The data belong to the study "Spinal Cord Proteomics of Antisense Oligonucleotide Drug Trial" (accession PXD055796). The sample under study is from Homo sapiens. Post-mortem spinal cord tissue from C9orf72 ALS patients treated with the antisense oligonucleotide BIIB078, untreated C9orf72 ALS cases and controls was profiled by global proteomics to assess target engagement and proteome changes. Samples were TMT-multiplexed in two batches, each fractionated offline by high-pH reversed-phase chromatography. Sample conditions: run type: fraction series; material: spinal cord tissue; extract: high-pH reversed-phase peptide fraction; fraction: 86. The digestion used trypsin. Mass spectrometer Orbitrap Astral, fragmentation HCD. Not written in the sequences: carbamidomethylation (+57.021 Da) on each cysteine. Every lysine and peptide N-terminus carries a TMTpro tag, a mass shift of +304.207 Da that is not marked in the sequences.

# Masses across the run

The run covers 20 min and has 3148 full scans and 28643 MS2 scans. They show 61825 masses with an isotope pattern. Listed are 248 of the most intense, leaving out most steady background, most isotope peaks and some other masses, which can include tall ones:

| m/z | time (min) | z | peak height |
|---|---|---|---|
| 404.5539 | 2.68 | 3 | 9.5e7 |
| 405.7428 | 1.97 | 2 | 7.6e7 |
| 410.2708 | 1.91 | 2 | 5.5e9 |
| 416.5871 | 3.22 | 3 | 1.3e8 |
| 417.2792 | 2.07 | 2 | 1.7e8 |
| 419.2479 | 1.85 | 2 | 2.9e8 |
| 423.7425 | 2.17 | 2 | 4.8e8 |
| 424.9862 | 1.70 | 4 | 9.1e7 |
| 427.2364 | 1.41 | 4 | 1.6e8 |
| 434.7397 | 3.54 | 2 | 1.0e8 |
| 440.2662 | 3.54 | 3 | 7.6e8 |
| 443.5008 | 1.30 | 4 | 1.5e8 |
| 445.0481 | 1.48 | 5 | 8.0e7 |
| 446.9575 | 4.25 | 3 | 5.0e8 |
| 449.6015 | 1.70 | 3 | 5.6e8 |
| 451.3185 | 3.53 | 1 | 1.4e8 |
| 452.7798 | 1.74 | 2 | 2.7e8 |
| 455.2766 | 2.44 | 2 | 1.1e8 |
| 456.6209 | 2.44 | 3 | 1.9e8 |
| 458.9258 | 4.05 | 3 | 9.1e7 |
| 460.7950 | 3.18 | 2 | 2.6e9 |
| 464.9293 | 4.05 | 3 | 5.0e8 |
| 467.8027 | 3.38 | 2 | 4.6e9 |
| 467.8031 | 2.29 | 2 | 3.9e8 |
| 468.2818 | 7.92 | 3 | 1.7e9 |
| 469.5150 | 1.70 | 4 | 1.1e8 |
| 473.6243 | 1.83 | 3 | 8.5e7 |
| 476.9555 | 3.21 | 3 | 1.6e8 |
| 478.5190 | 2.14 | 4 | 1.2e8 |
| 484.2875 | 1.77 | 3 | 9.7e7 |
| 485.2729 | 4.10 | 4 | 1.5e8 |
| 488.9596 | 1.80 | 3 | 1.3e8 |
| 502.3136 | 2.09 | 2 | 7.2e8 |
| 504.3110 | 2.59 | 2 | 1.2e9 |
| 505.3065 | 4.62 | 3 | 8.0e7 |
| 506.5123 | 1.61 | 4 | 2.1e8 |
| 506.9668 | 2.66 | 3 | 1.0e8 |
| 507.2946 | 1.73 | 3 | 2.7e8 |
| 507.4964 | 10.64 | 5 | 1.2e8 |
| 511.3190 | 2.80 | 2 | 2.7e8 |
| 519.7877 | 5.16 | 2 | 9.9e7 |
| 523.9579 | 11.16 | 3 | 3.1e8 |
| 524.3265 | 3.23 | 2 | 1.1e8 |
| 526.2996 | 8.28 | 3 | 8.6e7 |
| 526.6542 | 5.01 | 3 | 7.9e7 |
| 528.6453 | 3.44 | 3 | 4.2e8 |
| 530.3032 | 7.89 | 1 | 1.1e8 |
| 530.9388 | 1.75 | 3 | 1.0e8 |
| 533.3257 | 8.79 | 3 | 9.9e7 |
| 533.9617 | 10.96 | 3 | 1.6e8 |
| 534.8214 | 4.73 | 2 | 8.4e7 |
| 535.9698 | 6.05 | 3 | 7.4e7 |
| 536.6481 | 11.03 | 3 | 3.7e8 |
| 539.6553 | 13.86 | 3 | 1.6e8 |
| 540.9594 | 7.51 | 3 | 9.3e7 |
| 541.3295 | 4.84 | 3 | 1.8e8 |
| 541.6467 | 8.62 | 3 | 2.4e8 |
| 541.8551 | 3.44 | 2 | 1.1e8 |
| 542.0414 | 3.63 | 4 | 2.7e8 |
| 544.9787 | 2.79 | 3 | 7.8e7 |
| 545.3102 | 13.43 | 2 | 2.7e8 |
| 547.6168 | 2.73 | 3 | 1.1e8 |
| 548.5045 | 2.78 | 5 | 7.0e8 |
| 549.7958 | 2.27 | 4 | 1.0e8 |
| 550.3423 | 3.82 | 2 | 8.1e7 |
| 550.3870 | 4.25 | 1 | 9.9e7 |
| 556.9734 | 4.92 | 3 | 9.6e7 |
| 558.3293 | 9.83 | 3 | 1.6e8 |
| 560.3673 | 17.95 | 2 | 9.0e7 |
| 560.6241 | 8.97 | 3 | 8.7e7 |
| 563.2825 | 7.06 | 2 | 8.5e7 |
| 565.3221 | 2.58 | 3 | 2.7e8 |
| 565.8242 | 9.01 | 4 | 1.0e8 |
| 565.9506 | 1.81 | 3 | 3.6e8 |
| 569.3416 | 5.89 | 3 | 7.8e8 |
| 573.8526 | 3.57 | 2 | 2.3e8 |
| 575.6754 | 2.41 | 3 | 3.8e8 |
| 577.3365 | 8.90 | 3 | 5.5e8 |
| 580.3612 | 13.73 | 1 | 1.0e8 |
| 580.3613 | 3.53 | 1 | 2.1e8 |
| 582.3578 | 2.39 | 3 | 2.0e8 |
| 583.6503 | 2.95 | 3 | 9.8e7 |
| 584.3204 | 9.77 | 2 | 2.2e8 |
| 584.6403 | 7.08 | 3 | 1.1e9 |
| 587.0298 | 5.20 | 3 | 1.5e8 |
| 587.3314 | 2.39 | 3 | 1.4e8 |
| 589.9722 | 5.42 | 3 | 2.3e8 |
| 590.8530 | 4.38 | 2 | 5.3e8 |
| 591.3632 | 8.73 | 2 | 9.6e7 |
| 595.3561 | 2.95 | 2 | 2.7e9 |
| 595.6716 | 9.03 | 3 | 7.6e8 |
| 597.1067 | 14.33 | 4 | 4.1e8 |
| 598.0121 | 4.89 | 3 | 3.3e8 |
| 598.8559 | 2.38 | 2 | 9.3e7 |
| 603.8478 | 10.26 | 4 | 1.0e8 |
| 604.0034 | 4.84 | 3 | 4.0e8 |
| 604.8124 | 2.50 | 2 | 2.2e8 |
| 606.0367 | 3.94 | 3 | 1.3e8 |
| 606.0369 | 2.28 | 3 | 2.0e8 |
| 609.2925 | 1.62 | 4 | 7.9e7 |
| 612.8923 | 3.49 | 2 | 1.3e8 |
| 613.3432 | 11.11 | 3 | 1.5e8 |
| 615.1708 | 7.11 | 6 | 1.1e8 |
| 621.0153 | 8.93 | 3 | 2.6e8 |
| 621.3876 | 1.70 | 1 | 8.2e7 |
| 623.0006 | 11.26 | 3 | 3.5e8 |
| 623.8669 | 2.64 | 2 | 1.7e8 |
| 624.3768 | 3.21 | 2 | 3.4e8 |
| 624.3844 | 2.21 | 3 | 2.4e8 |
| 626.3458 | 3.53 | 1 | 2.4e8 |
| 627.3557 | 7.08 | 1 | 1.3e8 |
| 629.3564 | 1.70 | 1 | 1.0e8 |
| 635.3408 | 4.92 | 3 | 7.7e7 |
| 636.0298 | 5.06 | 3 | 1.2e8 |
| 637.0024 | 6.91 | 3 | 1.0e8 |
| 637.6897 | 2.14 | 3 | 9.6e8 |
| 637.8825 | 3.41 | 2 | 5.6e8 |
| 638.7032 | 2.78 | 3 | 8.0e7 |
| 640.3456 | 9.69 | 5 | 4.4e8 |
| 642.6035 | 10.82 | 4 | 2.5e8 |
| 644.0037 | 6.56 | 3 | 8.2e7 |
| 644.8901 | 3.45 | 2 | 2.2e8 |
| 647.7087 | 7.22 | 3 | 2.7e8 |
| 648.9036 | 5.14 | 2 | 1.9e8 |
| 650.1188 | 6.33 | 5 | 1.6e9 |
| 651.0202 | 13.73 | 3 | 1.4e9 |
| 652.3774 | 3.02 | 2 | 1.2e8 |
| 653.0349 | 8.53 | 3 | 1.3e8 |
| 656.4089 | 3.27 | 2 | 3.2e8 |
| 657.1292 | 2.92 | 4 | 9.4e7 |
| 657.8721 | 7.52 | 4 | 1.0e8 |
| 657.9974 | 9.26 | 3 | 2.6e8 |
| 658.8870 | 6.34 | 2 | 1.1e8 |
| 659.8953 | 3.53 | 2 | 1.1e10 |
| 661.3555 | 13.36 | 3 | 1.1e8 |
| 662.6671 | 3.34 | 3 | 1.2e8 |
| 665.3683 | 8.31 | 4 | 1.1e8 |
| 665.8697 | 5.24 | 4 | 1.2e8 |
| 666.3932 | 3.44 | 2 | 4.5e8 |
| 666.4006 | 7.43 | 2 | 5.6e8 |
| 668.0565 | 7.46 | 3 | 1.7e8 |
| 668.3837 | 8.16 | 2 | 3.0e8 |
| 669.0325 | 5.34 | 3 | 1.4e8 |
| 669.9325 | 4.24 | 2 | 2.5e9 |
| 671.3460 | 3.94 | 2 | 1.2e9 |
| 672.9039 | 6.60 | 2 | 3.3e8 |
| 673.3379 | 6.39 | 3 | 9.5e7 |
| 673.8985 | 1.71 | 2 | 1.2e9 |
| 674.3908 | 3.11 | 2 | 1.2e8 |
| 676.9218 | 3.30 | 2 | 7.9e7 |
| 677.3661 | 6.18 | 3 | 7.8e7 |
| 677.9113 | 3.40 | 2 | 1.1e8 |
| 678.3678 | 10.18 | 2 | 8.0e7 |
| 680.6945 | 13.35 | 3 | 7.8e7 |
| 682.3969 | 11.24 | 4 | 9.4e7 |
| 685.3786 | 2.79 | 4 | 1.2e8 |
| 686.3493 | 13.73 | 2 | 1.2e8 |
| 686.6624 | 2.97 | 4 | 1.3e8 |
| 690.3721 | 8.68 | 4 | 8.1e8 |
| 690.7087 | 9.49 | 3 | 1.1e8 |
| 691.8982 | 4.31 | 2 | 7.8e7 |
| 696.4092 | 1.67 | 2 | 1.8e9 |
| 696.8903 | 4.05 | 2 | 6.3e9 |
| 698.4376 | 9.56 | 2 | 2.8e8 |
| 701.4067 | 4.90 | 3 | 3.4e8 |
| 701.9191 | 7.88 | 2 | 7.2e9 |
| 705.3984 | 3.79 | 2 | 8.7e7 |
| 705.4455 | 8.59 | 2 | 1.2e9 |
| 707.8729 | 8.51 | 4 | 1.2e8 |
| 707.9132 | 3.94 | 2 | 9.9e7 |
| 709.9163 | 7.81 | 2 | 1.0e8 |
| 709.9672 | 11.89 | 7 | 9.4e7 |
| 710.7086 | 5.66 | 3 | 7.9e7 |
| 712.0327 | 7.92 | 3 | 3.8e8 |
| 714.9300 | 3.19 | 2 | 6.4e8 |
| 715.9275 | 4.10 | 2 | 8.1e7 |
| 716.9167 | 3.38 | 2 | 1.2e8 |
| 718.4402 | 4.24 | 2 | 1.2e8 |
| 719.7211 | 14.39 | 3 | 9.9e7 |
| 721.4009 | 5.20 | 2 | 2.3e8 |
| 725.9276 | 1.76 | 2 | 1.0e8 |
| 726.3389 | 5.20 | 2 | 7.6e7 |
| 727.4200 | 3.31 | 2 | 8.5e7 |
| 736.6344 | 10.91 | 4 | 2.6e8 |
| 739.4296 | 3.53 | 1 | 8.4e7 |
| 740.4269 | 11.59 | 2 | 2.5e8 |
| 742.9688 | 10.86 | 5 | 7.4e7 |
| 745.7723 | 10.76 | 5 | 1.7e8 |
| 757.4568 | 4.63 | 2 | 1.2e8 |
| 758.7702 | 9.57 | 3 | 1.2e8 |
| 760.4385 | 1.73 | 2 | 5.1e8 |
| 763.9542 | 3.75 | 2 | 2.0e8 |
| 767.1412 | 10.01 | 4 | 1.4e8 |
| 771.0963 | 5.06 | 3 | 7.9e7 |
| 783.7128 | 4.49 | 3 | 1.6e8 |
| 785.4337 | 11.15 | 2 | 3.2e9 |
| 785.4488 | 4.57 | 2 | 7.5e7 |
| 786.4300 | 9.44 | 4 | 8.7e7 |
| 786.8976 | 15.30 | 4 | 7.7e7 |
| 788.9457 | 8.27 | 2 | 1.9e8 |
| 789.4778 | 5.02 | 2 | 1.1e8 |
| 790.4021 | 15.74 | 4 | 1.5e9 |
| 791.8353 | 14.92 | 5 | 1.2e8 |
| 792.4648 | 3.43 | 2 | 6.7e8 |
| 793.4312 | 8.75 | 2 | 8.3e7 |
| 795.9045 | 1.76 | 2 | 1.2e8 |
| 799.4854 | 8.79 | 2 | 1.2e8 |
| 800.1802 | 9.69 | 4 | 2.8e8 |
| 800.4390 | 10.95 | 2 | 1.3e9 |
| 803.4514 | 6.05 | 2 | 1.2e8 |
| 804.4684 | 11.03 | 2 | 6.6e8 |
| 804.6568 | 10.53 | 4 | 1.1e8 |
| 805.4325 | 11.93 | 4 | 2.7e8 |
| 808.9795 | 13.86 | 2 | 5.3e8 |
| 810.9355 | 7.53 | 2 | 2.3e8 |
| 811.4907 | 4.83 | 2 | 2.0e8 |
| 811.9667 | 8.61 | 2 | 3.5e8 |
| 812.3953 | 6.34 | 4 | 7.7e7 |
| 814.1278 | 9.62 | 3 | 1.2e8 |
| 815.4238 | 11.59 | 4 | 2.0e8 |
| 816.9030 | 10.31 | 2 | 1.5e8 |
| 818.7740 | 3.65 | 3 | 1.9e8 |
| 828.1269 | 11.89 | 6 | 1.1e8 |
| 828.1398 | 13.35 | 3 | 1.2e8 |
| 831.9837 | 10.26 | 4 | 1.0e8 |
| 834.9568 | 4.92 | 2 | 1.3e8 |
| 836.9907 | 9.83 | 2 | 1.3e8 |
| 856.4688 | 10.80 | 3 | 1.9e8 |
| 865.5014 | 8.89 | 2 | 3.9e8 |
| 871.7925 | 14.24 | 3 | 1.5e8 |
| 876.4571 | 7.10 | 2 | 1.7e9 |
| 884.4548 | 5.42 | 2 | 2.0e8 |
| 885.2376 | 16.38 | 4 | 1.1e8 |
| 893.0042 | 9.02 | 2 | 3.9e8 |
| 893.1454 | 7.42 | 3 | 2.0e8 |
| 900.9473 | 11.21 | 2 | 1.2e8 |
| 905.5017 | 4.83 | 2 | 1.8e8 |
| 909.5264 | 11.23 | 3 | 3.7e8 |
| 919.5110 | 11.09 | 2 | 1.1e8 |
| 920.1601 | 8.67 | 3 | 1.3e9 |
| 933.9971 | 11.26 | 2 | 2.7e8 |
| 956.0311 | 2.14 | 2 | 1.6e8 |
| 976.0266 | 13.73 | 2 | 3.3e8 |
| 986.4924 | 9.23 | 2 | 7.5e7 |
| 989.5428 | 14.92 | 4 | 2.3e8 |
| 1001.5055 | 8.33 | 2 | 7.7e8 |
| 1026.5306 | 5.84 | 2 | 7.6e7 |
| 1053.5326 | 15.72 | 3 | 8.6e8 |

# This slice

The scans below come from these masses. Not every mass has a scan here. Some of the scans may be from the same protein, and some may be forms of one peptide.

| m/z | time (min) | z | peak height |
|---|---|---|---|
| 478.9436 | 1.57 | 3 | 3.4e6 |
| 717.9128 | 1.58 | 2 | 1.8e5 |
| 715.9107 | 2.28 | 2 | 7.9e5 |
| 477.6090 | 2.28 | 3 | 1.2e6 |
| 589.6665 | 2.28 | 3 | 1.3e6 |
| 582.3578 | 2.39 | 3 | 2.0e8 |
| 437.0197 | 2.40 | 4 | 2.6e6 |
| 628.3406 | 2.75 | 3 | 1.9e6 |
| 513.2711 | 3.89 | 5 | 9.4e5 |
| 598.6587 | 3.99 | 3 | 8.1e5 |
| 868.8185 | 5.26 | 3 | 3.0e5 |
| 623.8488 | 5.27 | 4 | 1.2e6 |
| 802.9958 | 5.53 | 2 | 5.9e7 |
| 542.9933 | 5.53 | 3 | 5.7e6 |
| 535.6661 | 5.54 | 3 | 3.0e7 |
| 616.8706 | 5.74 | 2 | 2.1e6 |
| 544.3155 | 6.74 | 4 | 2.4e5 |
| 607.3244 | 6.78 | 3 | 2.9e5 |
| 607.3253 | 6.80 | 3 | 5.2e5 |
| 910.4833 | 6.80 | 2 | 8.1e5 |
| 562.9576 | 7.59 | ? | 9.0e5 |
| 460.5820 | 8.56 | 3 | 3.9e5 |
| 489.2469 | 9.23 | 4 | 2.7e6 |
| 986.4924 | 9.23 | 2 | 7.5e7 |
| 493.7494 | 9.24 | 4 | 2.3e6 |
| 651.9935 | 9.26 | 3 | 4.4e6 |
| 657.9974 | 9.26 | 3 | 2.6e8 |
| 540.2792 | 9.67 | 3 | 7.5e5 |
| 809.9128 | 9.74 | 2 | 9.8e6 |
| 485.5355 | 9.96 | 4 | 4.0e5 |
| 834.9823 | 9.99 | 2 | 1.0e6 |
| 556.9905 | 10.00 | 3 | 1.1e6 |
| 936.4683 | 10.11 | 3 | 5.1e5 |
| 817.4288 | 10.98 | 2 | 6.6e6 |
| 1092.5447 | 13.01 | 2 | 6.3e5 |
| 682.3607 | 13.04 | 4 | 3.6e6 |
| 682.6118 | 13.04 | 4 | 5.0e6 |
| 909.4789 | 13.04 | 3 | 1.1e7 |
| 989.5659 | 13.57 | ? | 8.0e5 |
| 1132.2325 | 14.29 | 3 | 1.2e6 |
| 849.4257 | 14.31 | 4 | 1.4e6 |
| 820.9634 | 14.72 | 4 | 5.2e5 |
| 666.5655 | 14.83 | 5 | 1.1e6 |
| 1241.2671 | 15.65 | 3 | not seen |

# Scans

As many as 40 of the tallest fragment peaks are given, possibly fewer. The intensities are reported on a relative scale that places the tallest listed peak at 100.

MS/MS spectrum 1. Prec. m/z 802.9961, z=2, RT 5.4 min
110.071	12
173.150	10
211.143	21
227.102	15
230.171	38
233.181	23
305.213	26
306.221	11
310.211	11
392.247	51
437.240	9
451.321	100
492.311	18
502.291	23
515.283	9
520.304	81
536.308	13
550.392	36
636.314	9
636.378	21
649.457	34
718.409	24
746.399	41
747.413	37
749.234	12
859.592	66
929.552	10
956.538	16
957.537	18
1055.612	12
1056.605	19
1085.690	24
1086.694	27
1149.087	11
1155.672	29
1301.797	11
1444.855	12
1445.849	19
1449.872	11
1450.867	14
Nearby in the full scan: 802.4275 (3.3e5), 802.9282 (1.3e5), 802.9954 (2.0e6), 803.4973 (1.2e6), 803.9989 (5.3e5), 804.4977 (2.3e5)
Call: SQPEPLVVK - 0.99
Protein: Methanethiol oxidase (SELENBP1, Q13228)
Peak identities: 211.143 -> int. PL; 227.102 -> int. PE; 305.213 -> whole tag; 310.211 -> int. PLV; 392.247 -> b1; 437.240 -> int. PEPL; 451.321 -> y1; 492.311 -> a2; 502.291 -> b2-H2O; 520.304 -> b2; 536.308 -> int. PEPLV; 550.392 -> y2; 649.457 -> y3; 718.409 -> a4; 746.399 -> b4; 859.592 -> y5; 956.538 -> b6; 957.537 -> b6 iso1; 1055.612 -> b7; 1085.690 -> y7; 1086.694 -> y7 iso1

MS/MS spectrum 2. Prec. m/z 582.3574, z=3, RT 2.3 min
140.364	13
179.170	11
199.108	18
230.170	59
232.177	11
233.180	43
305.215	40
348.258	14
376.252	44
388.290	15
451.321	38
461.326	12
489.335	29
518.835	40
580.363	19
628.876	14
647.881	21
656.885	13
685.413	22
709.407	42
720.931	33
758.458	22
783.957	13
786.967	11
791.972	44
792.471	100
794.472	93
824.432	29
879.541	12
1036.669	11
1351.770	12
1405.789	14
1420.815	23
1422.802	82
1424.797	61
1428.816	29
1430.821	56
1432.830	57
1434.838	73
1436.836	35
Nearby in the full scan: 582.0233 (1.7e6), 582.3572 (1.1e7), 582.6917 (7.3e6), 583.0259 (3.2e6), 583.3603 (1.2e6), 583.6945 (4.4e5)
Call: ALKDEEK - 0.99
Protein: Isoform 2 of Tropomyosin alpha-3 chain (TPM3, P06753-2) (or a close relative)
Peak identities: 305.215 -> whole tag; 348.258 -> a1; 376.252 -> b1; 451.321 -> y1; 461.326 -> b3²⁺; 489.335 -> b2; 518.835 -> b4²⁺; 580.363 -> y2; 628.876 -> y5²⁺; 647.881 -> b6²⁺; 685.413 -> y6²⁺; 709.407 -> y3; 824.432 -> y4; 1036.669 -> b4

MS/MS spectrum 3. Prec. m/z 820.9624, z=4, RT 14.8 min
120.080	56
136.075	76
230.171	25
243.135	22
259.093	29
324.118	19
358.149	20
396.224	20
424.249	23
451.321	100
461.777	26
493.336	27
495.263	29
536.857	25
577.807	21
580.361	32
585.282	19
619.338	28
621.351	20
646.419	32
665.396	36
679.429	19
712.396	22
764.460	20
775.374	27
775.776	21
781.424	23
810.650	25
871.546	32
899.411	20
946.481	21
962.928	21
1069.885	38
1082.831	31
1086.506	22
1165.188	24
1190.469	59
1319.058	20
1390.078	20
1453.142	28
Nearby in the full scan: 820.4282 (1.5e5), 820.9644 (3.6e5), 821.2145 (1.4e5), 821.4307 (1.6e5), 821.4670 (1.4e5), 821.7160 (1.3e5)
Call: TSQIGESFEEILEETVISTKK - 0.60
Protein: Alpha-internexin (INA, Q16352), if the peptide is right
Peak identities: 120.080 -> F immonium; 451.321 -> y1; 621.351 -> b3

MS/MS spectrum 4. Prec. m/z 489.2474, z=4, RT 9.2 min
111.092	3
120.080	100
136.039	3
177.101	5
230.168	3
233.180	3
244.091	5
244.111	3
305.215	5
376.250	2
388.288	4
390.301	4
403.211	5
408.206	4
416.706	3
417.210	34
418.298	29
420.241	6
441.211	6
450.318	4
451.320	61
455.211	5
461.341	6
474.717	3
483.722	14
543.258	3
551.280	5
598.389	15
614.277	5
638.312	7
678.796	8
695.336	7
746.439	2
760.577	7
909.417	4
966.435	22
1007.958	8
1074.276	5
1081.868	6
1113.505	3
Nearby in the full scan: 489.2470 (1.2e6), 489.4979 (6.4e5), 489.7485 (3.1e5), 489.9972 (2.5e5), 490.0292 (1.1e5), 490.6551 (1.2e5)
Call: DMSGT[Dehydrated]MGFNEFK - 0.85
Protein: Sorcin (SRI, P30626)
Peak identities: 120.080 -> F immonium; 244.091 -> int. NE; 305.215 -> whole tag; 420.241 -> b1; 451.320 -> y1; 551.280 -> b2; 598.389 -> y2; 638.312 -> b3; 695.336 -> b4; 909.417 -> b6; 966.435 -> b7; 1113.505 -> b8

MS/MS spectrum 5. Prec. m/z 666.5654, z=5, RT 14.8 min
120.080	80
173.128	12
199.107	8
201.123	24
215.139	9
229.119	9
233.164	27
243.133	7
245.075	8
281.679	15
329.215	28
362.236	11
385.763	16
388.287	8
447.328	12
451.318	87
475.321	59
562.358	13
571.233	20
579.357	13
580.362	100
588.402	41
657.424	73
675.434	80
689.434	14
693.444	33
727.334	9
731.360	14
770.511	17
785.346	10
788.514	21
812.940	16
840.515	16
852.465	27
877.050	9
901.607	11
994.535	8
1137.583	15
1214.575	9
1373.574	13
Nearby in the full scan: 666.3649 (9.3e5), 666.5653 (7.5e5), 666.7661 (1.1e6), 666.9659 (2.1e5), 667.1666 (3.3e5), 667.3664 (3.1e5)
Call: GIISILDEECLRPGEATDLTFLEK isolated at M+1 - 0.99
Protein: Isoform 3 of Unconventional myosin-Ic (MYO1C, O00159-3) (or a close relative)
Peak identities: 120.080 -> F immonium; 173.128 -> int. IS-CO; 201.123 -> int. IS; 215.139 -> int. LT; 229.119 -> int. LD; 243.133 -> int. LE; 245.075 -> int. DE; 281.679 -> y2-H2O²⁺; 362.236 -> b1; 447.328 -> a2; 451.318 -> y1; 475.321 -> b2; 562.358 -> y2-H2O; 571.233 -> int. PGEATD; 580.362 -> y2; 588.402 -> b3; 657.424 -> b4-H2O; 675.434 -> b4; 693.444 -> y3; 770.511 -> b5-H2O; 788.514 -> b5; 812.940 -> y12²⁺; 840.515 -> y4; 852.465 -> b12²⁺; 901.607 -> b6; 1137.583 -> b18²⁺

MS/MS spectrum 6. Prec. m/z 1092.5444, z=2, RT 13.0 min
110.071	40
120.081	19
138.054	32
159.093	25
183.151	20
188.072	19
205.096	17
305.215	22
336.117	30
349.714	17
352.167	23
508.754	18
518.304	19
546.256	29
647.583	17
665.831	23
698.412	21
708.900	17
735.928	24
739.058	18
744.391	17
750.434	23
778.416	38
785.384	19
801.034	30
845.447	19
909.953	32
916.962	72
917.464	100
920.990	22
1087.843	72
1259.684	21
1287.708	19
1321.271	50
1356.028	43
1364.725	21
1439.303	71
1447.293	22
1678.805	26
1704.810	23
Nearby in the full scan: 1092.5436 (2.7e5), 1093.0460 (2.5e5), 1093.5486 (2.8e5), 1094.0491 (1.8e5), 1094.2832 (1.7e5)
Call: GTWERPGGAAPLGYDFW - 0.45
Protein: Methanethiol oxidase (SELENBP1, Q13228), if the peptide is right
Peak identities: 120.081 -> F immonium; 159.093 -> W immonium; 205.096 -> y1; 305.215 -> whole tag; 336.117 -> int. GYD; 352.167 -> y2; 546.256 -> int. PLGYD; 778.416 -> b4; 916.962 -> b15²⁺; 917.464 -> b5-NH3; 1704.810 -> y15-NH3

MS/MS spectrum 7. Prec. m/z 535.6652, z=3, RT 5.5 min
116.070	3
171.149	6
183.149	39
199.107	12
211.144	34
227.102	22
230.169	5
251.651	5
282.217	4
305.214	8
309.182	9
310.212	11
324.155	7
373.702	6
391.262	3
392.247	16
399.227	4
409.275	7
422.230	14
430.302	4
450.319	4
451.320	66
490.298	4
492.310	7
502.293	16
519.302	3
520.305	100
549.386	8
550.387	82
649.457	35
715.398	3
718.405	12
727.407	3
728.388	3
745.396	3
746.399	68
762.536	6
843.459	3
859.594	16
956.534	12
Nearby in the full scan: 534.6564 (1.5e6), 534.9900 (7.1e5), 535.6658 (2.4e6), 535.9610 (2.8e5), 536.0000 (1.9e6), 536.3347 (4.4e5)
Same neutral mass as scan 1, in a different charge state and at about the same time. The peaks in common include that scan's b1, b2, b4, b6, y1, y2, y3 and y5.
Call: SQPEPLVVK - 0.99
Protein: Methanethiol oxidase (SELENBP1, Q13228)
Peak identities: 183.149 -> int. PL-CO; 199.107 -> int. PE-CO; 211.144 -> int. PL; 227.102 -> int. PE; 305.214 -> whole tag; 310.212 -> int. PLV; 324.155 -> int. PEP; 392.247 -> b1; 430.302 -> y5²⁺; 451.320 -> y1; 492.310 -> a2; 502.293 -> b2-H2O; 520.305 -> b2; 550.387 -> y2; 649.457 -> y3; 718.405 -> a4; 728.388 -> b4-H2O; 746.399 -> b4; 762.536 -> y4; 843.459 -> b5; 859.594 -> y5; 956.534 -> b6

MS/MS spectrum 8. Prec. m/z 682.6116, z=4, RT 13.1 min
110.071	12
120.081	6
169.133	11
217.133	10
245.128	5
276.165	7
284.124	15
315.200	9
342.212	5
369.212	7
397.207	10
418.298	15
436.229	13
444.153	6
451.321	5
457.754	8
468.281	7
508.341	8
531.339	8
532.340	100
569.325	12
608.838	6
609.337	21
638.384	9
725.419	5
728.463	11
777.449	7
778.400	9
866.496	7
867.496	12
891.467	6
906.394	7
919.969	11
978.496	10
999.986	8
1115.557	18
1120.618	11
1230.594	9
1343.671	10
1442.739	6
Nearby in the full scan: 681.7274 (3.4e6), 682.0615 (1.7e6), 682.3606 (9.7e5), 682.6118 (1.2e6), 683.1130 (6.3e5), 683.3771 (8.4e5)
Call: INPVCPADLVIDHSIQVDFNR isolated at M+1 - 0.99
Protein: Cytoplasmic aconitate hydratase (ACO1, P21399)
Peak identities: 110.071 -> H immonium; 120.081 -> F immonium; 284.124 -> int. PAD; 397.207 -> int. PADL; 418.298 -> b1; 436.229 -> y3; 444.153 -> int. CPAD; 532.340 -> b2; 728.463 -> b4; 891.467 -> y7; 919.969 -> y16²⁺; 978.496 -> y8; 999.986 -> y17²⁺; 1115.557 -> y9; 1230.594 -> y10; 1343.671 -> y11; 1442.739 -> y12

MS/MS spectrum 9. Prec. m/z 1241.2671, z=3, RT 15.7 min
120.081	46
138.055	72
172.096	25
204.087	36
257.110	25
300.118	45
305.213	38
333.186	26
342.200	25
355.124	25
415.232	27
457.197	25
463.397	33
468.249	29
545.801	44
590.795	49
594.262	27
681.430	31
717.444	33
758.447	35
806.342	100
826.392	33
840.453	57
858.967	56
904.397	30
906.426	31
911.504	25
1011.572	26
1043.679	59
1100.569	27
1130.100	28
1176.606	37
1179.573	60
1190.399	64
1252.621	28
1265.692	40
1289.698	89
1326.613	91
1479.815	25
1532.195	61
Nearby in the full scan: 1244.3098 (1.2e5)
Call: LELGSDQEIPSDWYPFATVQFSVPDTCASR isolated at M+2 - 0.60
Protein: Stonin-1 (STON1, Q9Y6Q2), if the peptide is right
Peak identities: 120.081 -> F immonium; 300.118 -> int. PSD; 305.213 -> whole tag; 333.186 -> y3; 594.262 -> y5; 717.444 -> b4; 806.342 -> y7; 1176.606 -> b8; 1289.698 -> b9

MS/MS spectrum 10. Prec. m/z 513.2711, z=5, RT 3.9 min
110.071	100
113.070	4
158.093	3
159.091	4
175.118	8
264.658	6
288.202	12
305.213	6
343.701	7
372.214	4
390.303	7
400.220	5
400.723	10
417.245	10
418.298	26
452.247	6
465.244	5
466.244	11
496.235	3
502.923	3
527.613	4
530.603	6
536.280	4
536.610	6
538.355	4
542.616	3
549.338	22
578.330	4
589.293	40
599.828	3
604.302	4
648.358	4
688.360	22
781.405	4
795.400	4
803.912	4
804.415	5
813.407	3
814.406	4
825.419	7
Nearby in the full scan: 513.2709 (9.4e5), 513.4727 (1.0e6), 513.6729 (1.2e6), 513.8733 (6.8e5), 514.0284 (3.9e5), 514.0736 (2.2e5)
Call: IMHGGMIHR[Deamidated]QGTLHVGDEIR - 0.60 or IMHGGMIHRQ[Deamidated]GTLHVGDEIR - 0.35
Protein: Peripheral plasma membrane protein CASK (CASK, O14936)
Peak identities (first sequence): 110.071 -> H immonium; 158.093 -> y1-NH3; 175.118 -> y1; 288.202 -> y2; 305.213 -> whole tag; 343.701 -> b3²⁺; 372.214 -> b4²⁺; 390.303 -> a1; 400.220 -> y3-NH3; 400.723 -> b5²⁺; 417.245 -> y3; 418.298 -> b1; 466.244 -> b6²⁺; 549.338 -> b2; 589.293 -> y5; 604.302 -> y11-NH3²⁺; 688.360 -> y6; 803.912 -> b12-H2O²⁺; 804.415 -> b12-NH3²⁺; 825.419 -> y7

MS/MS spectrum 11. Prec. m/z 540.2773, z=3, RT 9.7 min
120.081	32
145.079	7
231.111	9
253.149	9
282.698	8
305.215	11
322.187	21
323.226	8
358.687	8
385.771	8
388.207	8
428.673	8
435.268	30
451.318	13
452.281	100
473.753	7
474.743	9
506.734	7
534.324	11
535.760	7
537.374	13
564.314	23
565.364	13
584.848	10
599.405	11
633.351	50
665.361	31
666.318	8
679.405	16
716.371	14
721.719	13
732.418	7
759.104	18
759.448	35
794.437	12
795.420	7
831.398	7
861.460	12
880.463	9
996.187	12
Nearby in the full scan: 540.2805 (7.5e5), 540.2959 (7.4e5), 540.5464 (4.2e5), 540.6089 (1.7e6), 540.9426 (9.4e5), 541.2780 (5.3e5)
Call: FINDCTELFR - 0.99
Protein: E3 UFM1-protein ligase 1 (UFL1, O94874)
Peak identities: 120.081 -> F immonium; 305.215 -> whole tag; 322.187 -> y2; 435.268 -> y3; 452.281 -> b1; 537.374 -> a2; 564.314 -> y4; 565.364 -> b2; 665.361 -> y5; 679.405 -> b3; 794.437 -> b4

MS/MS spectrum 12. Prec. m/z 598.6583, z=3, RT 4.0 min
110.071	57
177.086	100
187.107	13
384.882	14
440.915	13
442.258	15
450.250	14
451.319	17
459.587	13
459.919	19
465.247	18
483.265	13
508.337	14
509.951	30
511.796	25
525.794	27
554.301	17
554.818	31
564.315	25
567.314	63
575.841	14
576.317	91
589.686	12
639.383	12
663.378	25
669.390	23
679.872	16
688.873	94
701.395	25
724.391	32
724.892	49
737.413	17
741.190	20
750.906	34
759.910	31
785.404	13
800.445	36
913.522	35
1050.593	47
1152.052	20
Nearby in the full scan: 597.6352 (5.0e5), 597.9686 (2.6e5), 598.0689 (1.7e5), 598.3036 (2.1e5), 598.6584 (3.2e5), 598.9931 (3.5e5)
Call: CVVHIHTPAGAAVSA - 0.99
Protein: Alpha-adducin (ADD1, P35611)
Peak identities: 110.071 -> H immonium; 177.086 -> y2; 187.107 -> int. VS; 465.247 -> b1; 525.794 -> b6²⁺; 564.315 -> b2; 567.314 -> b7-H2O²⁺; 576.317 -> b7²⁺; 663.378 -> b3; 679.872 -> b10-H2O²⁺; 688.873 -> b10²⁺; 724.391 -> b11²⁺; 724.892 -> b11²⁺ iso1; 750.906 -> b12-H2O²⁺; 759.910 -> b12²⁺; 800.445 -> b4; 913.522 -> b5

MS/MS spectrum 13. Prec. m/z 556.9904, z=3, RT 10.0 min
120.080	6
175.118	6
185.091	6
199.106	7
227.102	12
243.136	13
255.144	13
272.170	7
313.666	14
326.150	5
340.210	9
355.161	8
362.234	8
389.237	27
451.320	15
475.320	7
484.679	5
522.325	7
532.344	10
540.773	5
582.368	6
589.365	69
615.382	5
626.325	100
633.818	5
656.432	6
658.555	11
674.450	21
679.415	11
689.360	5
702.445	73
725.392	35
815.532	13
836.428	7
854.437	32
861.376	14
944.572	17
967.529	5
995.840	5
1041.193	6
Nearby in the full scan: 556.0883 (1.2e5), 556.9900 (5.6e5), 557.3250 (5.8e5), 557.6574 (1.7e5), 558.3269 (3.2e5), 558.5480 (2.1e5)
Call: GLGGLLEVPEQPR - 0.99
Protein: WD repeat-containing protein 81 (WDR81, Q562E7)
Peak identities: 175.118 -> y1; 199.106 -> int. PE-CO; 227.102 -> int. PE; 243.136 -> int. LE; 255.144 -> y2-NH3; 272.170 -> y2; 313.666 -> y5²⁺; 355.161 -> int. PEQ; 362.234 -> b1; 475.320 -> b2; 532.344 -> b3; 589.365 -> b4; 626.325 -> y5; 674.450 -> a5; 702.445 -> b5; 725.392 -> y6; 815.532 -> b6; 836.428 -> y7-H2O; 854.437 -> y7; 944.572 -> b7; 967.529 -> y8

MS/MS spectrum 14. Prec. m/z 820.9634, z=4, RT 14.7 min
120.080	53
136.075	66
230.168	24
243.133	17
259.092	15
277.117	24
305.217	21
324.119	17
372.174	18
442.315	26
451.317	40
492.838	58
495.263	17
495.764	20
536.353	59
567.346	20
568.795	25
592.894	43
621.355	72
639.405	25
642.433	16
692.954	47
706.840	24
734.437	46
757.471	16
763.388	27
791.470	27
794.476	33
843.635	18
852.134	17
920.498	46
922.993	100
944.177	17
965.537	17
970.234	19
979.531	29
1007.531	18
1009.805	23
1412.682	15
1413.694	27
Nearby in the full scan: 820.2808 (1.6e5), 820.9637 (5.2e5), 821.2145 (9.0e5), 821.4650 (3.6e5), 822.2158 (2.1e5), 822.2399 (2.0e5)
Call: TSQIGESFEEILEETVISTKK - 0.99
Protein: Alpha-internexin (INA, Q16352)
Peak identities: 120.080 -> F immonium; 243.133 -> int. EI; 259.092 -> int. EE; 277.117 -> int. FE; 372.174 -> int. EEI; 442.315 -> y2²⁺; 451.317 -> y1; 492.838 -> y3²⁺; 536.353 -> y4²⁺; 592.894 -> y5²⁺; 621.355 -> b3; 642.433 -> y6²⁺; 692.954 -> y7²⁺; 734.437 -> b4; 757.471 -> y8²⁺; 920.498 -> b6; 979.531 -> a7; 1007.531 -> b7; 1412.682 -> b10

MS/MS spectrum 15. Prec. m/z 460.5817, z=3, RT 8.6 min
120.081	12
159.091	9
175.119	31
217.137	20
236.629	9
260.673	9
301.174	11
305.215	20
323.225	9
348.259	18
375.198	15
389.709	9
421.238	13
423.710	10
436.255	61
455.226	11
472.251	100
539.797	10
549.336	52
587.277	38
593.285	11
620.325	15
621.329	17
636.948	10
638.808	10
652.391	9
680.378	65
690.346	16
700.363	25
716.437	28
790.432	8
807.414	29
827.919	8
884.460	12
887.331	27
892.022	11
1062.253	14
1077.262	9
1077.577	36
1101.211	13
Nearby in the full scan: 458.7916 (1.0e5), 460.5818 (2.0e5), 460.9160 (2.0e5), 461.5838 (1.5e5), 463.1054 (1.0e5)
Call: MLMLDPAER - 0.99
Protein: Peripheral plasma membrane protein CASK (CASK, O14936)
Peak identities: 175.119 -> y1; 236.629 -> y4²⁺; 305.215 -> whole tag; 375.198 -> y3; 436.255 -> b1; 455.226 -> y4-NH3; 472.251 -> y4; 549.336 -> b2; 587.277 -> y5; 680.378 -> b3; 700.363 -> y6

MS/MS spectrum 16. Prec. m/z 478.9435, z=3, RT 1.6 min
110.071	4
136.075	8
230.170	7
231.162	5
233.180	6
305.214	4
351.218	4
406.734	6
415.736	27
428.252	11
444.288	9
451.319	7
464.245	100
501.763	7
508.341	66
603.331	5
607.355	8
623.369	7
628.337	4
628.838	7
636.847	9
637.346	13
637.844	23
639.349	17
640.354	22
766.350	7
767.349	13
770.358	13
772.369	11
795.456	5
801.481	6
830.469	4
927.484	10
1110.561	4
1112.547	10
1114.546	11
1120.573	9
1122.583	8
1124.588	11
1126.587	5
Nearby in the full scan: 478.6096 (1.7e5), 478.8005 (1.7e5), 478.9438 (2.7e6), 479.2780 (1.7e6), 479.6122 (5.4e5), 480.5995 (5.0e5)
Call: RYSTN[Deamidated]GK - 0.95
Protein: Sorcin (SRI, P30626)
Peak identities: 136.075 -> Y immonium; 231.162 -> b1²⁺; 305.214 -> whole tag; 406.734 -> b4²⁺; 451.319 -> y1; 464.245 -> b5²⁺; 508.341 -> y2; 607.355 -> b2-NH3; 623.369 -> y3; 927.484 -> b5

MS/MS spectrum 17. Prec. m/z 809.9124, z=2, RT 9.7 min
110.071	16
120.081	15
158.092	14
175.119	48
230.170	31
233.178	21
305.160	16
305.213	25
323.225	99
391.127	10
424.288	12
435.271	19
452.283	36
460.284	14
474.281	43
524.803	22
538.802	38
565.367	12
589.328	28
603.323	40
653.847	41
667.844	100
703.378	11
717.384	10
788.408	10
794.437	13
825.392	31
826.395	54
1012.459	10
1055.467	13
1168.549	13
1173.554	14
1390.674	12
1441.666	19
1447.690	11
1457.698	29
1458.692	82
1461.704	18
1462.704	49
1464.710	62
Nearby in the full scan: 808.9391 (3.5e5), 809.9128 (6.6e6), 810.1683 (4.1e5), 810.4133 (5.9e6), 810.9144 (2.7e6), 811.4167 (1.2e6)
Same neutral mass as scan 11, at another charge and at about the same time. The peaks in common include that scan's b1, b2, b4 and y3.
Call: FINDCTELFR - 0.99
Protein: E3 UFM1-protein ligase 1 (UFL1, O94874)
Peak identities: 120.081 -> F immonium; 158.092 -> y1-NH3; 175.119 -> y1; 305.160 -> y2-NH3; 305.213 -> whole tag; 424.288 -> a1; 435.271 -> y3; 452.283 -> b1; 565.367 -> b2; 794.437 -> b4; 825.392 -> y6

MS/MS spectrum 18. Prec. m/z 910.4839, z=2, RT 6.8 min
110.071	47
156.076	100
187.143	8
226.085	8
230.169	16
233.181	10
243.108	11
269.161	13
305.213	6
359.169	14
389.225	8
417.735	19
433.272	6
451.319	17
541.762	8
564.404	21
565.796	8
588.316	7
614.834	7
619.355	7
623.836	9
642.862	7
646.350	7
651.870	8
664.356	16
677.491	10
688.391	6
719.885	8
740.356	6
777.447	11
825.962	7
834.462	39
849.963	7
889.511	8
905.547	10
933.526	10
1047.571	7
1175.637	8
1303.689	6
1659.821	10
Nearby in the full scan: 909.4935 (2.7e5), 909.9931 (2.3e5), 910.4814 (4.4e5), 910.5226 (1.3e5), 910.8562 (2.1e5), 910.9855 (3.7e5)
Call: GSTNLGVNQAGFTLH - 0.99
Protein: Alpha-adducin (ADD1, P35611)
Peak identities: 110.071 -> H immonium; 156.076 -> y1; 243.108 -> int. NQ; 269.161 -> y2; 305.213 -> whole tag; 646.350 -> b4-H2O; 664.356 -> b4; 777.447 -> b5; 834.462 -> b6; 933.526 -> b7; 1047.571 -> b8; 1175.637 -> b9; 1303.689 -> b11

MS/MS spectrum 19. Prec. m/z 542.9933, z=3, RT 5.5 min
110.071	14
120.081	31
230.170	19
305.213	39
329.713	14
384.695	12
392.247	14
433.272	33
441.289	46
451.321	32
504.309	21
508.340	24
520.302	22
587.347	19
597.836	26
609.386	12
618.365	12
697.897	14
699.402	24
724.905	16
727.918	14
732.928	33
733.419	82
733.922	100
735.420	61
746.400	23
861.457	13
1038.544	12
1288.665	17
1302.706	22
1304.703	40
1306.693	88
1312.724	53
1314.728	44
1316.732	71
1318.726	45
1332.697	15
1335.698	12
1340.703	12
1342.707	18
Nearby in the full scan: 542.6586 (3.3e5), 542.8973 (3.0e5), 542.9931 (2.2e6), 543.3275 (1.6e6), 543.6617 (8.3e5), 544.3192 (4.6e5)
Call: no peptide assigned

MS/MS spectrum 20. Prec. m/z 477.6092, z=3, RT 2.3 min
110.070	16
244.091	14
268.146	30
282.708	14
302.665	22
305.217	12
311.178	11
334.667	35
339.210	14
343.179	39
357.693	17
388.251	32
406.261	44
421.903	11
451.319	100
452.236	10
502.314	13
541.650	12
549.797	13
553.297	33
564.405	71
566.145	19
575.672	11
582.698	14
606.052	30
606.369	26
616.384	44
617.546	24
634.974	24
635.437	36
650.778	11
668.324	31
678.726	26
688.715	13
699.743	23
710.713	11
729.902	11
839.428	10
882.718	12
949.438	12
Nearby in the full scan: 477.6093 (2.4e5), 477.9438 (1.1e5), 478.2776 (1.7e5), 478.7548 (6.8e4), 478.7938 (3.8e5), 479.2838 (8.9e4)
Call: TM[Oxidation]DQALK - 0.99
Protein: a variant or close relative of Isoform 2 of Tropomyosin alpha-3 chain (TPM3, P06753-2)
Peak identities: 282.708 -> y2²⁺; 305.217 -> whole tag; 406.261 -> b1; 451.319 -> y1; 553.297 -> b2; 564.405 -> y2; 635.437 -> y3; 668.324 -> b3

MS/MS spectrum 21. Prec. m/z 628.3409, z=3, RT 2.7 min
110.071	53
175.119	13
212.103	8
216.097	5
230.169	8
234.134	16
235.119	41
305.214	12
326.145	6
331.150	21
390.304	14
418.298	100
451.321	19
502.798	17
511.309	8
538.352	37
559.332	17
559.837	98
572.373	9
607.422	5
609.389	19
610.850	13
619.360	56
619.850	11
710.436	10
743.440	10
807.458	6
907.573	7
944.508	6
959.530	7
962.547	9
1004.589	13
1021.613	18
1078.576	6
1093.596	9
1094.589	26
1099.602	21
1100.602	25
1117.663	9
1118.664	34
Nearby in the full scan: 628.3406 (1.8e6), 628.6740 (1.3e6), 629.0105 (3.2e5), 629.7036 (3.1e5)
Call: LPGGNNSN[Deamidated]NTASK - 0.50 or LPGGNNSNN[Deamidated]TASK - 0.30 or LPGGNN[Deamidated]SNNTASK - 0.05
Protein: Catenin delta-2 (CTNND2, Q9UQB3)
Peak identities (first sequence): 212.103 -> int. PGG; 305.214 -> whole tag; 326.145 -> int. PGGN; 390.304 -> a1; 418.298 -> b1; 451.321 -> y1; 538.352 -> y2; 572.373 -> b3; 609.389 -> y3; 710.436 -> y4; 743.440 -> b5; 807.458 -> y5-NH3; 944.508 -> b7

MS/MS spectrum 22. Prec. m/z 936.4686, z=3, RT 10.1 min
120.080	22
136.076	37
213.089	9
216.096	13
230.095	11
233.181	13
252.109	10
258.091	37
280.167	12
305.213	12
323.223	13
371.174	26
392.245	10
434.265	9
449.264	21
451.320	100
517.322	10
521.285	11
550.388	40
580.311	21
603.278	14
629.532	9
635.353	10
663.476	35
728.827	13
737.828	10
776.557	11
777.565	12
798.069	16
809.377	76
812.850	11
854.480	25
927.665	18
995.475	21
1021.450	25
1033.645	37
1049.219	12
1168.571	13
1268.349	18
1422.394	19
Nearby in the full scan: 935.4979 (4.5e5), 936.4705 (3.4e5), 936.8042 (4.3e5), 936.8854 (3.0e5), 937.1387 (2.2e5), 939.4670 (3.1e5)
Call: SGMNDPDFGYSQGNPCILVK - 0.99
Protein: Sodium/potassium-transporting ATPase subunit beta-3 (ATP1B3, P54709)
Peak identities: 120.080 -> F immonium; 136.076 -> Y immonium; 213.089 -> int. DP; 216.096 -> int. SQ; 230.095 -> int. PC-CO; 258.091 -> int. PC; 305.213 -> whole tag; 371.174 -> int. PCI; 392.245 -> b1; 449.264 -> b2; 451.320 -> y1; 517.322 -> y6²⁺; 550.388 -> y2; 580.311 -> b3; 663.476 -> y3; 776.557 -> y4; 809.377 -> b5; 1021.450 -> b7; 1033.645 -> y6

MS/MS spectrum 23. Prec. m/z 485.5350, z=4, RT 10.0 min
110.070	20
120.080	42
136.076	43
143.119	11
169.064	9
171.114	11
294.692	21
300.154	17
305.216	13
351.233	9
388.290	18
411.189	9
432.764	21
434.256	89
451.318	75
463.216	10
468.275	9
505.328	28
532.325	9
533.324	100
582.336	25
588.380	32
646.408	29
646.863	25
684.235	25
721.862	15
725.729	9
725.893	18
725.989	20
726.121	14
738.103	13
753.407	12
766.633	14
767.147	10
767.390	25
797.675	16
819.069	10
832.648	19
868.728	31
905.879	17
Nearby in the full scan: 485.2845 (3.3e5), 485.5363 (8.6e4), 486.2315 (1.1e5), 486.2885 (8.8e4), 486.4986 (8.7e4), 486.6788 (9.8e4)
Call: EVLEGLEYLHK isolated at M+1 - 0.99
Protein: Serine/threonine-protein kinase OSR1 (OXSR1, O95747)
Peak identities: 110.070 -> H immonium; 136.076 -> Y immonium; 294.692 -> y2²⁺; 300.154 -> int. LEG; 351.233 -> y3²⁺; 432.764 -> y4²⁺; 434.256 -> b1; 451.318 -> y1; 463.216 -> int. GLEY; 505.328 -> a2; 533.324 -> b2; 582.336 -> y7²⁺; 588.380 -> y2; 646.408 -> b3; 646.863 -> y8²⁺

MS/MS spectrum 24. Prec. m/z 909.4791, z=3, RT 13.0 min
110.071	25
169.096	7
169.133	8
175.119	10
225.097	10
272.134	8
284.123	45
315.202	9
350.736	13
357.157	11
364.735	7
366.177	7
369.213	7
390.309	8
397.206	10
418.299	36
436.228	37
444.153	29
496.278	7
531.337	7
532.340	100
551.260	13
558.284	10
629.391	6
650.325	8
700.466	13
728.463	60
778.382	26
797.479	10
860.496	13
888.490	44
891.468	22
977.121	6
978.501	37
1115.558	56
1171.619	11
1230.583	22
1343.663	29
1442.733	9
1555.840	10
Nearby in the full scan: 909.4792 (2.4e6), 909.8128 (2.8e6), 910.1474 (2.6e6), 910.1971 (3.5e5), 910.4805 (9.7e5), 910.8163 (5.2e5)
Call: INPVCPADLVIDHSIQVDFNR - 0.99
Protein: Cytoplasmic aconitate hydratase (ACO1, P21399)
Peak identities: 110.071 -> H immonium; 169.096 -> int. PA; 175.119 -> y1; 225.097 -> int. HS; 272.134 -> y2-NH3; 284.123 -> int. PAD; 357.157 -> int. PVC; 366.177 -> int. IDH; 390.309 -> a1; 397.206 -> int. PADL; 418.299 -> b1; 436.228 -> y3; 444.153 -> int. CPAD; 496.278 -> int. PADLV; 532.340 -> b2; 551.260 -> y4; 558.284 -> y9²⁺; 629.391 -> b3; 650.325 -> y5; 700.466 -> a4; 728.463 -> b4; 778.382 -> y6; 860.496 -> a5; 888.490 -> b5; 891.468 -> y7; 978.501 -> y8; 1115.558 -> y9; 1171.619 -> b8; 1230.583 -> y10; 1343.663 -> y11; 1442.733 -> y12; 1555.840 -> y13

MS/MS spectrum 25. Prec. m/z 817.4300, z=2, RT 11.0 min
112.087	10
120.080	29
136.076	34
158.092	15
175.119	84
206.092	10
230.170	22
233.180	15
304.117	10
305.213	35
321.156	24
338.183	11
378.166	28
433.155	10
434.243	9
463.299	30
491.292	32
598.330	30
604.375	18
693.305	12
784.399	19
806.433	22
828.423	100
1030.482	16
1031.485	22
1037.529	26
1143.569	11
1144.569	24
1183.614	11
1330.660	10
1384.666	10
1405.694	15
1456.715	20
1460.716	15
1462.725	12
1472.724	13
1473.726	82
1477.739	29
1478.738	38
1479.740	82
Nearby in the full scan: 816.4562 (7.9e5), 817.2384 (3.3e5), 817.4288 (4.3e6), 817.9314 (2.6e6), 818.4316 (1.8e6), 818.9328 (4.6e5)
Call: WISDTEFIYR - 0.99
Protein: A-type potassium channel modulatory protein DPP6 (DPP6, P42658)
Peak identities: 112.087 -> R-NH3 immonium; 120.080 -> F immonium; 136.076 -> Y immonium; 158.092 -> y1-NH3; 175.119 -> y1; 305.213 -> whole tag; 321.156 -> y2-NH3; 338.183 -> y2; 378.166 -> int. TEF; 433.155 -> int. SDTE; 434.243 -> y3-NH3; 463.299 -> a1; 491.292 -> b1; 598.330 -> y4; 604.375 -> b2; 806.433 -> b4; 828.423 -> y6; 1030.482 -> y8; 1143.569 -> y9

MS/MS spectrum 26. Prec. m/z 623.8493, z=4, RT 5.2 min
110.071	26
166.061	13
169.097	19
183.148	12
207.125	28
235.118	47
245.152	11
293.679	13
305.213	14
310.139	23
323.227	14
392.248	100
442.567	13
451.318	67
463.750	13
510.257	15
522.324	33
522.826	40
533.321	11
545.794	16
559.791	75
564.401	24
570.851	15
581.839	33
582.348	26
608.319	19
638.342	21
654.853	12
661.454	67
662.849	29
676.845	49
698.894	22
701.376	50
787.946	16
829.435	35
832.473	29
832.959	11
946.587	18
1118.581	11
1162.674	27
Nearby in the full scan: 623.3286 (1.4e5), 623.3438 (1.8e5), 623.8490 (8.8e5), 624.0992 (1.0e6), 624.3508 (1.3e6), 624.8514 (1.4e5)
Call: none found

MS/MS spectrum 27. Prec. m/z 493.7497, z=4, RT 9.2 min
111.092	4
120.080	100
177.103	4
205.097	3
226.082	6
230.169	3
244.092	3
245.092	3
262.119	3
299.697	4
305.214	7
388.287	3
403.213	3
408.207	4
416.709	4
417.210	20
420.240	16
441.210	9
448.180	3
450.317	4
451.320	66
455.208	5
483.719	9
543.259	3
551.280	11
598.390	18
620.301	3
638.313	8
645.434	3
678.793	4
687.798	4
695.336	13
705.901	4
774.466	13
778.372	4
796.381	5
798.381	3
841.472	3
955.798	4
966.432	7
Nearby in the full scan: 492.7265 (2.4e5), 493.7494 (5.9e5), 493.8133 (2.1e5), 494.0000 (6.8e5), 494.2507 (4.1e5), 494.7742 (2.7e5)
Relative to scan 4, the neutral mass is about 18.01 Da heavier. The peaks in common include that scan's b1, b2, b3, b4, y1 and y2.
Call: DMSGTMGFNEFK - 0.99
Protein: Sorcin (SRI, P30626)
Peak identities: 120.080 -> F immonium; 177.103 -> int. GF-CO; 205.097 -> int. GF; 226.082 -> int. NE-H2O; 244.092 -> int. NE; 262.119 -> int. FN; 299.697 -> y2²⁺; 305.214 -> whole tag; 420.240 -> b1; 448.180 -> int. GFNE; 451.320 -> y1; 551.280 -> b2; 598.390 -> y2; 620.301 -> b3-H2O; 638.313 -> b3; 695.336 -> b4; 778.372 -> b5-H2O; 796.381 -> b5; 841.472 -> y4; 966.432 -> b7-H2O

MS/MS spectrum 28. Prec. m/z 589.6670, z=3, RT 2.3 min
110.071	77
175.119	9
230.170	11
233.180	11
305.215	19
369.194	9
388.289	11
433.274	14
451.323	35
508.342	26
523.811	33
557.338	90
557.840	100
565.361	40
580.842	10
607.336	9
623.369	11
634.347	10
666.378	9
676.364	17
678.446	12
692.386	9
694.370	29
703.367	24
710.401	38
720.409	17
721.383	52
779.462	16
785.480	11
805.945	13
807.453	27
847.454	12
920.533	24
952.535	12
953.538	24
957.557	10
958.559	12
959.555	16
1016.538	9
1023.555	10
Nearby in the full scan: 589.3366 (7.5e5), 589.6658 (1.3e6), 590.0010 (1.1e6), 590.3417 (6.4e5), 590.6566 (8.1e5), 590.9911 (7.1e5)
Call: SSQSLLHSDGK - 0.99
Protein: Immunoglobulin kappa variable 2D-29 (IGKV2D-29, A0A075B6S2) (or a close relative)
Peak identities: 110.071 -> H immonium; 305.215 -> whole tag; 451.323 -> y1; 508.342 -> y2; 607.336 -> b3; 623.369 -> y3; 666.378 -> a4; 676.364 -> b4-H2O; 692.386 -> y4-H2O; 694.370 -> b4; 710.401 -> y4; 779.462 -> a5; 807.453 -> b5; 847.454 -> y5; 920.533 -> b6

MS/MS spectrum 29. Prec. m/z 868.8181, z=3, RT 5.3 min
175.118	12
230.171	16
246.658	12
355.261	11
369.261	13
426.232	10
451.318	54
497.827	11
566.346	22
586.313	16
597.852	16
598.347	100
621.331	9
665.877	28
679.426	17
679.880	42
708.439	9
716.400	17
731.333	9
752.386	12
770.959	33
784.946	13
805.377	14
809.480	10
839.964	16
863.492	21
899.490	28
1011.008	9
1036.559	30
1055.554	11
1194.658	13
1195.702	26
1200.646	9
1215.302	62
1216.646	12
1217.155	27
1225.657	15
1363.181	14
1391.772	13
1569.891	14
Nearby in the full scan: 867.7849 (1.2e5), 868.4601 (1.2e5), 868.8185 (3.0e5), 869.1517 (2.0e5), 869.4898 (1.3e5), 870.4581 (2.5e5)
Call: KTGQGDYPLNNELDK - 0.99
Protein: E3 UFM1-protein ligase 1 (UFL1, O94874)
Peak identities: 369.261 -> b1²⁺; 451.318 -> y1; 566.346 -> y2; 598.347 -> b6²⁺; 679.426 -> y3; 679.880 -> b7²⁺; 784.946 -> b9²⁺; 1036.559 -> y6; 1195.702 -> b6

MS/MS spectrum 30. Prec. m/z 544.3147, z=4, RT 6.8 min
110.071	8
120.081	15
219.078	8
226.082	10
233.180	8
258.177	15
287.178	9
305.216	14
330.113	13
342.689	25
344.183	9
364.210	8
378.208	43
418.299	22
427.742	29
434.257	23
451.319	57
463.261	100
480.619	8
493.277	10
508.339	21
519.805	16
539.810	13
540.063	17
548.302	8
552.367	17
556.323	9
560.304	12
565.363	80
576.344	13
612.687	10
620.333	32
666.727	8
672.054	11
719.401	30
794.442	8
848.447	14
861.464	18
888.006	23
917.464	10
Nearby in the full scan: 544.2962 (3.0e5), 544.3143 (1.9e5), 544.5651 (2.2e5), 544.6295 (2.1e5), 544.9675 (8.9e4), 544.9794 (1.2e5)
Call: no confident match

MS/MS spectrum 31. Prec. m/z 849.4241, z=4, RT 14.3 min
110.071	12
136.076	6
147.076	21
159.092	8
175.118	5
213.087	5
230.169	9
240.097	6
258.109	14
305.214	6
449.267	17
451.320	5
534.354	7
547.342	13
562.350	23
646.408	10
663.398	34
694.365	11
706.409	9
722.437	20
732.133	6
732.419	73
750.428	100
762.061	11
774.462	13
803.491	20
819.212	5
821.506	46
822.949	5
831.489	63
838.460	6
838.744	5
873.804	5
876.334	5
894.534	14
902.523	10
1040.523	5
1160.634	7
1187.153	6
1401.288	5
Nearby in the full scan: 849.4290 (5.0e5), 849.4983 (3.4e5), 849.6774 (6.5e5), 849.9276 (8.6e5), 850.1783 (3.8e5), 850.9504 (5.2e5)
Call: EIVQQLIDEYHAATRPDYISWGTQEQ - 0.90
Protein: Tubulin gamma-1 chain (TUBG1, P23258)
Peak identities: 110.071 -> H immonium; 136.076 -> Y immonium; 147.076 -> y1; 159.092 -> W immonium; 258.109 -> y2-H2O; 305.214 -> whole tag; 547.342 -> b2; 646.408 -> b3; 762.061 -> b17³⁺; 774.462 -> b4; 902.523 -> b5; 1040.523 -> b24³⁺

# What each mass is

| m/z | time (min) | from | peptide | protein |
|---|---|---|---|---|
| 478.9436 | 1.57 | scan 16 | RYSTN[Deamidated]GK | SRI |
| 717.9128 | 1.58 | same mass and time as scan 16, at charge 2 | RYSTN[Deamidated]GK | SRI |
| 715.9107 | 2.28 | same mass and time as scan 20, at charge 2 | TM[Oxidation]DQALK | a variant or close relative of TPM3 |
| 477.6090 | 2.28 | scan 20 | TM[Oxidation]DQALK | a variant or close relative of TPM3 |
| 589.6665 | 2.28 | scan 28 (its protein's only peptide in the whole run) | SSQSLLHSDGK | IGKV2D-29 (or a close relative) (rests on one peptide) |
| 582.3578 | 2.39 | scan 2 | ALKDEEK | TPM3 (or a close relative) |
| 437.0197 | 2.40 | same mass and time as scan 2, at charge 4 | ALKDEEK | TPM3 (or a close relative) |
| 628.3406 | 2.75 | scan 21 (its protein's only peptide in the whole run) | LPGGNNSN[Deamidated]NTASK (uncertain) | CTNND2 (rests on one peptide) |
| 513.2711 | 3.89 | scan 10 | IMHGGMIHR[Deamidated]QGTLHVGDEIR (site uncertain) | CASK |
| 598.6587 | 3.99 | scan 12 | CVVHIHTPAGAAVSA | ADD1 |
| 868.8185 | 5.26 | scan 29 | KTGQGDYPLNNELDK | UFL1 |
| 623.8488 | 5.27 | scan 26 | no label | - |
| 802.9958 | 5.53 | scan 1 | SQPEPLVVK | SELENBP1 |
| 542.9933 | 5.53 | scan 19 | no label | - |
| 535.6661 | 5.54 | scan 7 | SQPEPLVVK | SELENBP1 |
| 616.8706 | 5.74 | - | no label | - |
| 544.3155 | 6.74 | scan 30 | no label | - |
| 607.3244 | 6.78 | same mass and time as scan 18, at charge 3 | GSTNLGVNQAGFTLH | ADD1 |
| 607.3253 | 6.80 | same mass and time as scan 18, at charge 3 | GSTNLGVNQAGFTLH | ADD1 |
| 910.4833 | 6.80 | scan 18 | GSTNLGVNQAGFTLH | ADD1 |
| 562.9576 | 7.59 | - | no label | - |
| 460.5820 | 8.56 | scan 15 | MLMLDPAER | CASK |
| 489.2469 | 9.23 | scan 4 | DMSGT[Dehydrated]MGFNEFK | SRI |
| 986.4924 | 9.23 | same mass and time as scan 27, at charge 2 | DMSGTMGFNEFK | SRI |
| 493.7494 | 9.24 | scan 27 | DMSGTMGFNEFK | SRI |
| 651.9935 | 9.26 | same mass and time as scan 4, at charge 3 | DMSGT[Dehydrated]MGFNEFK | SRI |
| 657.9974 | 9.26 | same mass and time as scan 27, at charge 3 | DMSGTMGFNEFK | SRI |
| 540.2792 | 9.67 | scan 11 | FINDCTELFR | UFL1 |
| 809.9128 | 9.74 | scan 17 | FINDCTELFR | UFL1 |
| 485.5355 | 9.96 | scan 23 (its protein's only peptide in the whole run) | EVLEGLEYLHK isolated at M+1 | OXSR1 (rests on one peptide) |
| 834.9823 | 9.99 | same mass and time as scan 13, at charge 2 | GLGGLLEVPEQPR | WDR81 |
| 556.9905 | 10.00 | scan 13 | GLGGLLEVPEQPR | WDR81 |
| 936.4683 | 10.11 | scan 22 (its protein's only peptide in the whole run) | SGMNDPDFGYSQGNPCILVK | ATP1B3 (rests on one peptide) |
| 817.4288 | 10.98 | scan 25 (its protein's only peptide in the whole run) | WISDTEFIYR | DPP6 (rests on one peptide) |
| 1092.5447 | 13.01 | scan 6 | GTWERPGGAAPLGYDFW (only a guess) | SELENBP1, if the peptide is right |
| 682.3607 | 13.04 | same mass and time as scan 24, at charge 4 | INPVCPADLVIDHSIQVDFNR | ACO1 |
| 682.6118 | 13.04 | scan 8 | INPVCPADLVIDHSIQVDFNR isolated at M+1 | ACO1 |
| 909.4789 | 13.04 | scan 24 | INPVCPADLVIDHSIQVDFNR | ACO1 |
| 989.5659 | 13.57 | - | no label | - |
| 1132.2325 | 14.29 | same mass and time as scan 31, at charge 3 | EIVQQLIDEYHAATRPDYISWGTQEQ | TUBG1 |
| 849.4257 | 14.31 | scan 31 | EIVQQLIDEYHAATRPDYISWGTQEQ | TUBG1 |
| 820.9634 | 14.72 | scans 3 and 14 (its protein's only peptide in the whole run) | TSQIGESFEEILEETVISTKK | INA (rests on one peptide) |
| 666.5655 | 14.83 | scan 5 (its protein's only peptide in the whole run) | GIISILDEECLRPGEATDLTFLEK isolated at M+1 | MYO1C (or a close relative) (rests on one peptide) |
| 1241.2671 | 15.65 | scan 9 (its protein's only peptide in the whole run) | LELGSDQEIPSDWYPFATVQFSVPDTCASR isolated at M+2 (uncertain) | STON1, if the peptide is right (rests on one peptide) |

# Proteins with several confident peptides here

- Scans 2 and 20: 2 peptides of Isoform 2 of Tropomyosin alpha-3 chain (TPM3, P06753-2) or of its close relatives.
- Scans 4, 16 and 27: 2 peptides of Sorcin (SRI, P30626). These scans cover residues 85-96 and 147-153 of its 198 residues.
- Scans 10 and 15: 2 peptides of Peripheral plasma membrane protein CASK (CASK, O14936). These scans cover residues 256-264 and 518-537 of its 926 residues.
- Scans 11, 17 and 29: 2 peptides of E3 UFM1-protein ligase 1 (UFL1, O94874). These scans cover residues 368-377 and 745-759 of its 794 residues.
- Scans 12 and 18: 2 peptides of Alpha-adducin (ADD1, P35611). These scans cover residues 210-224 and 236-250 of its 737 residues.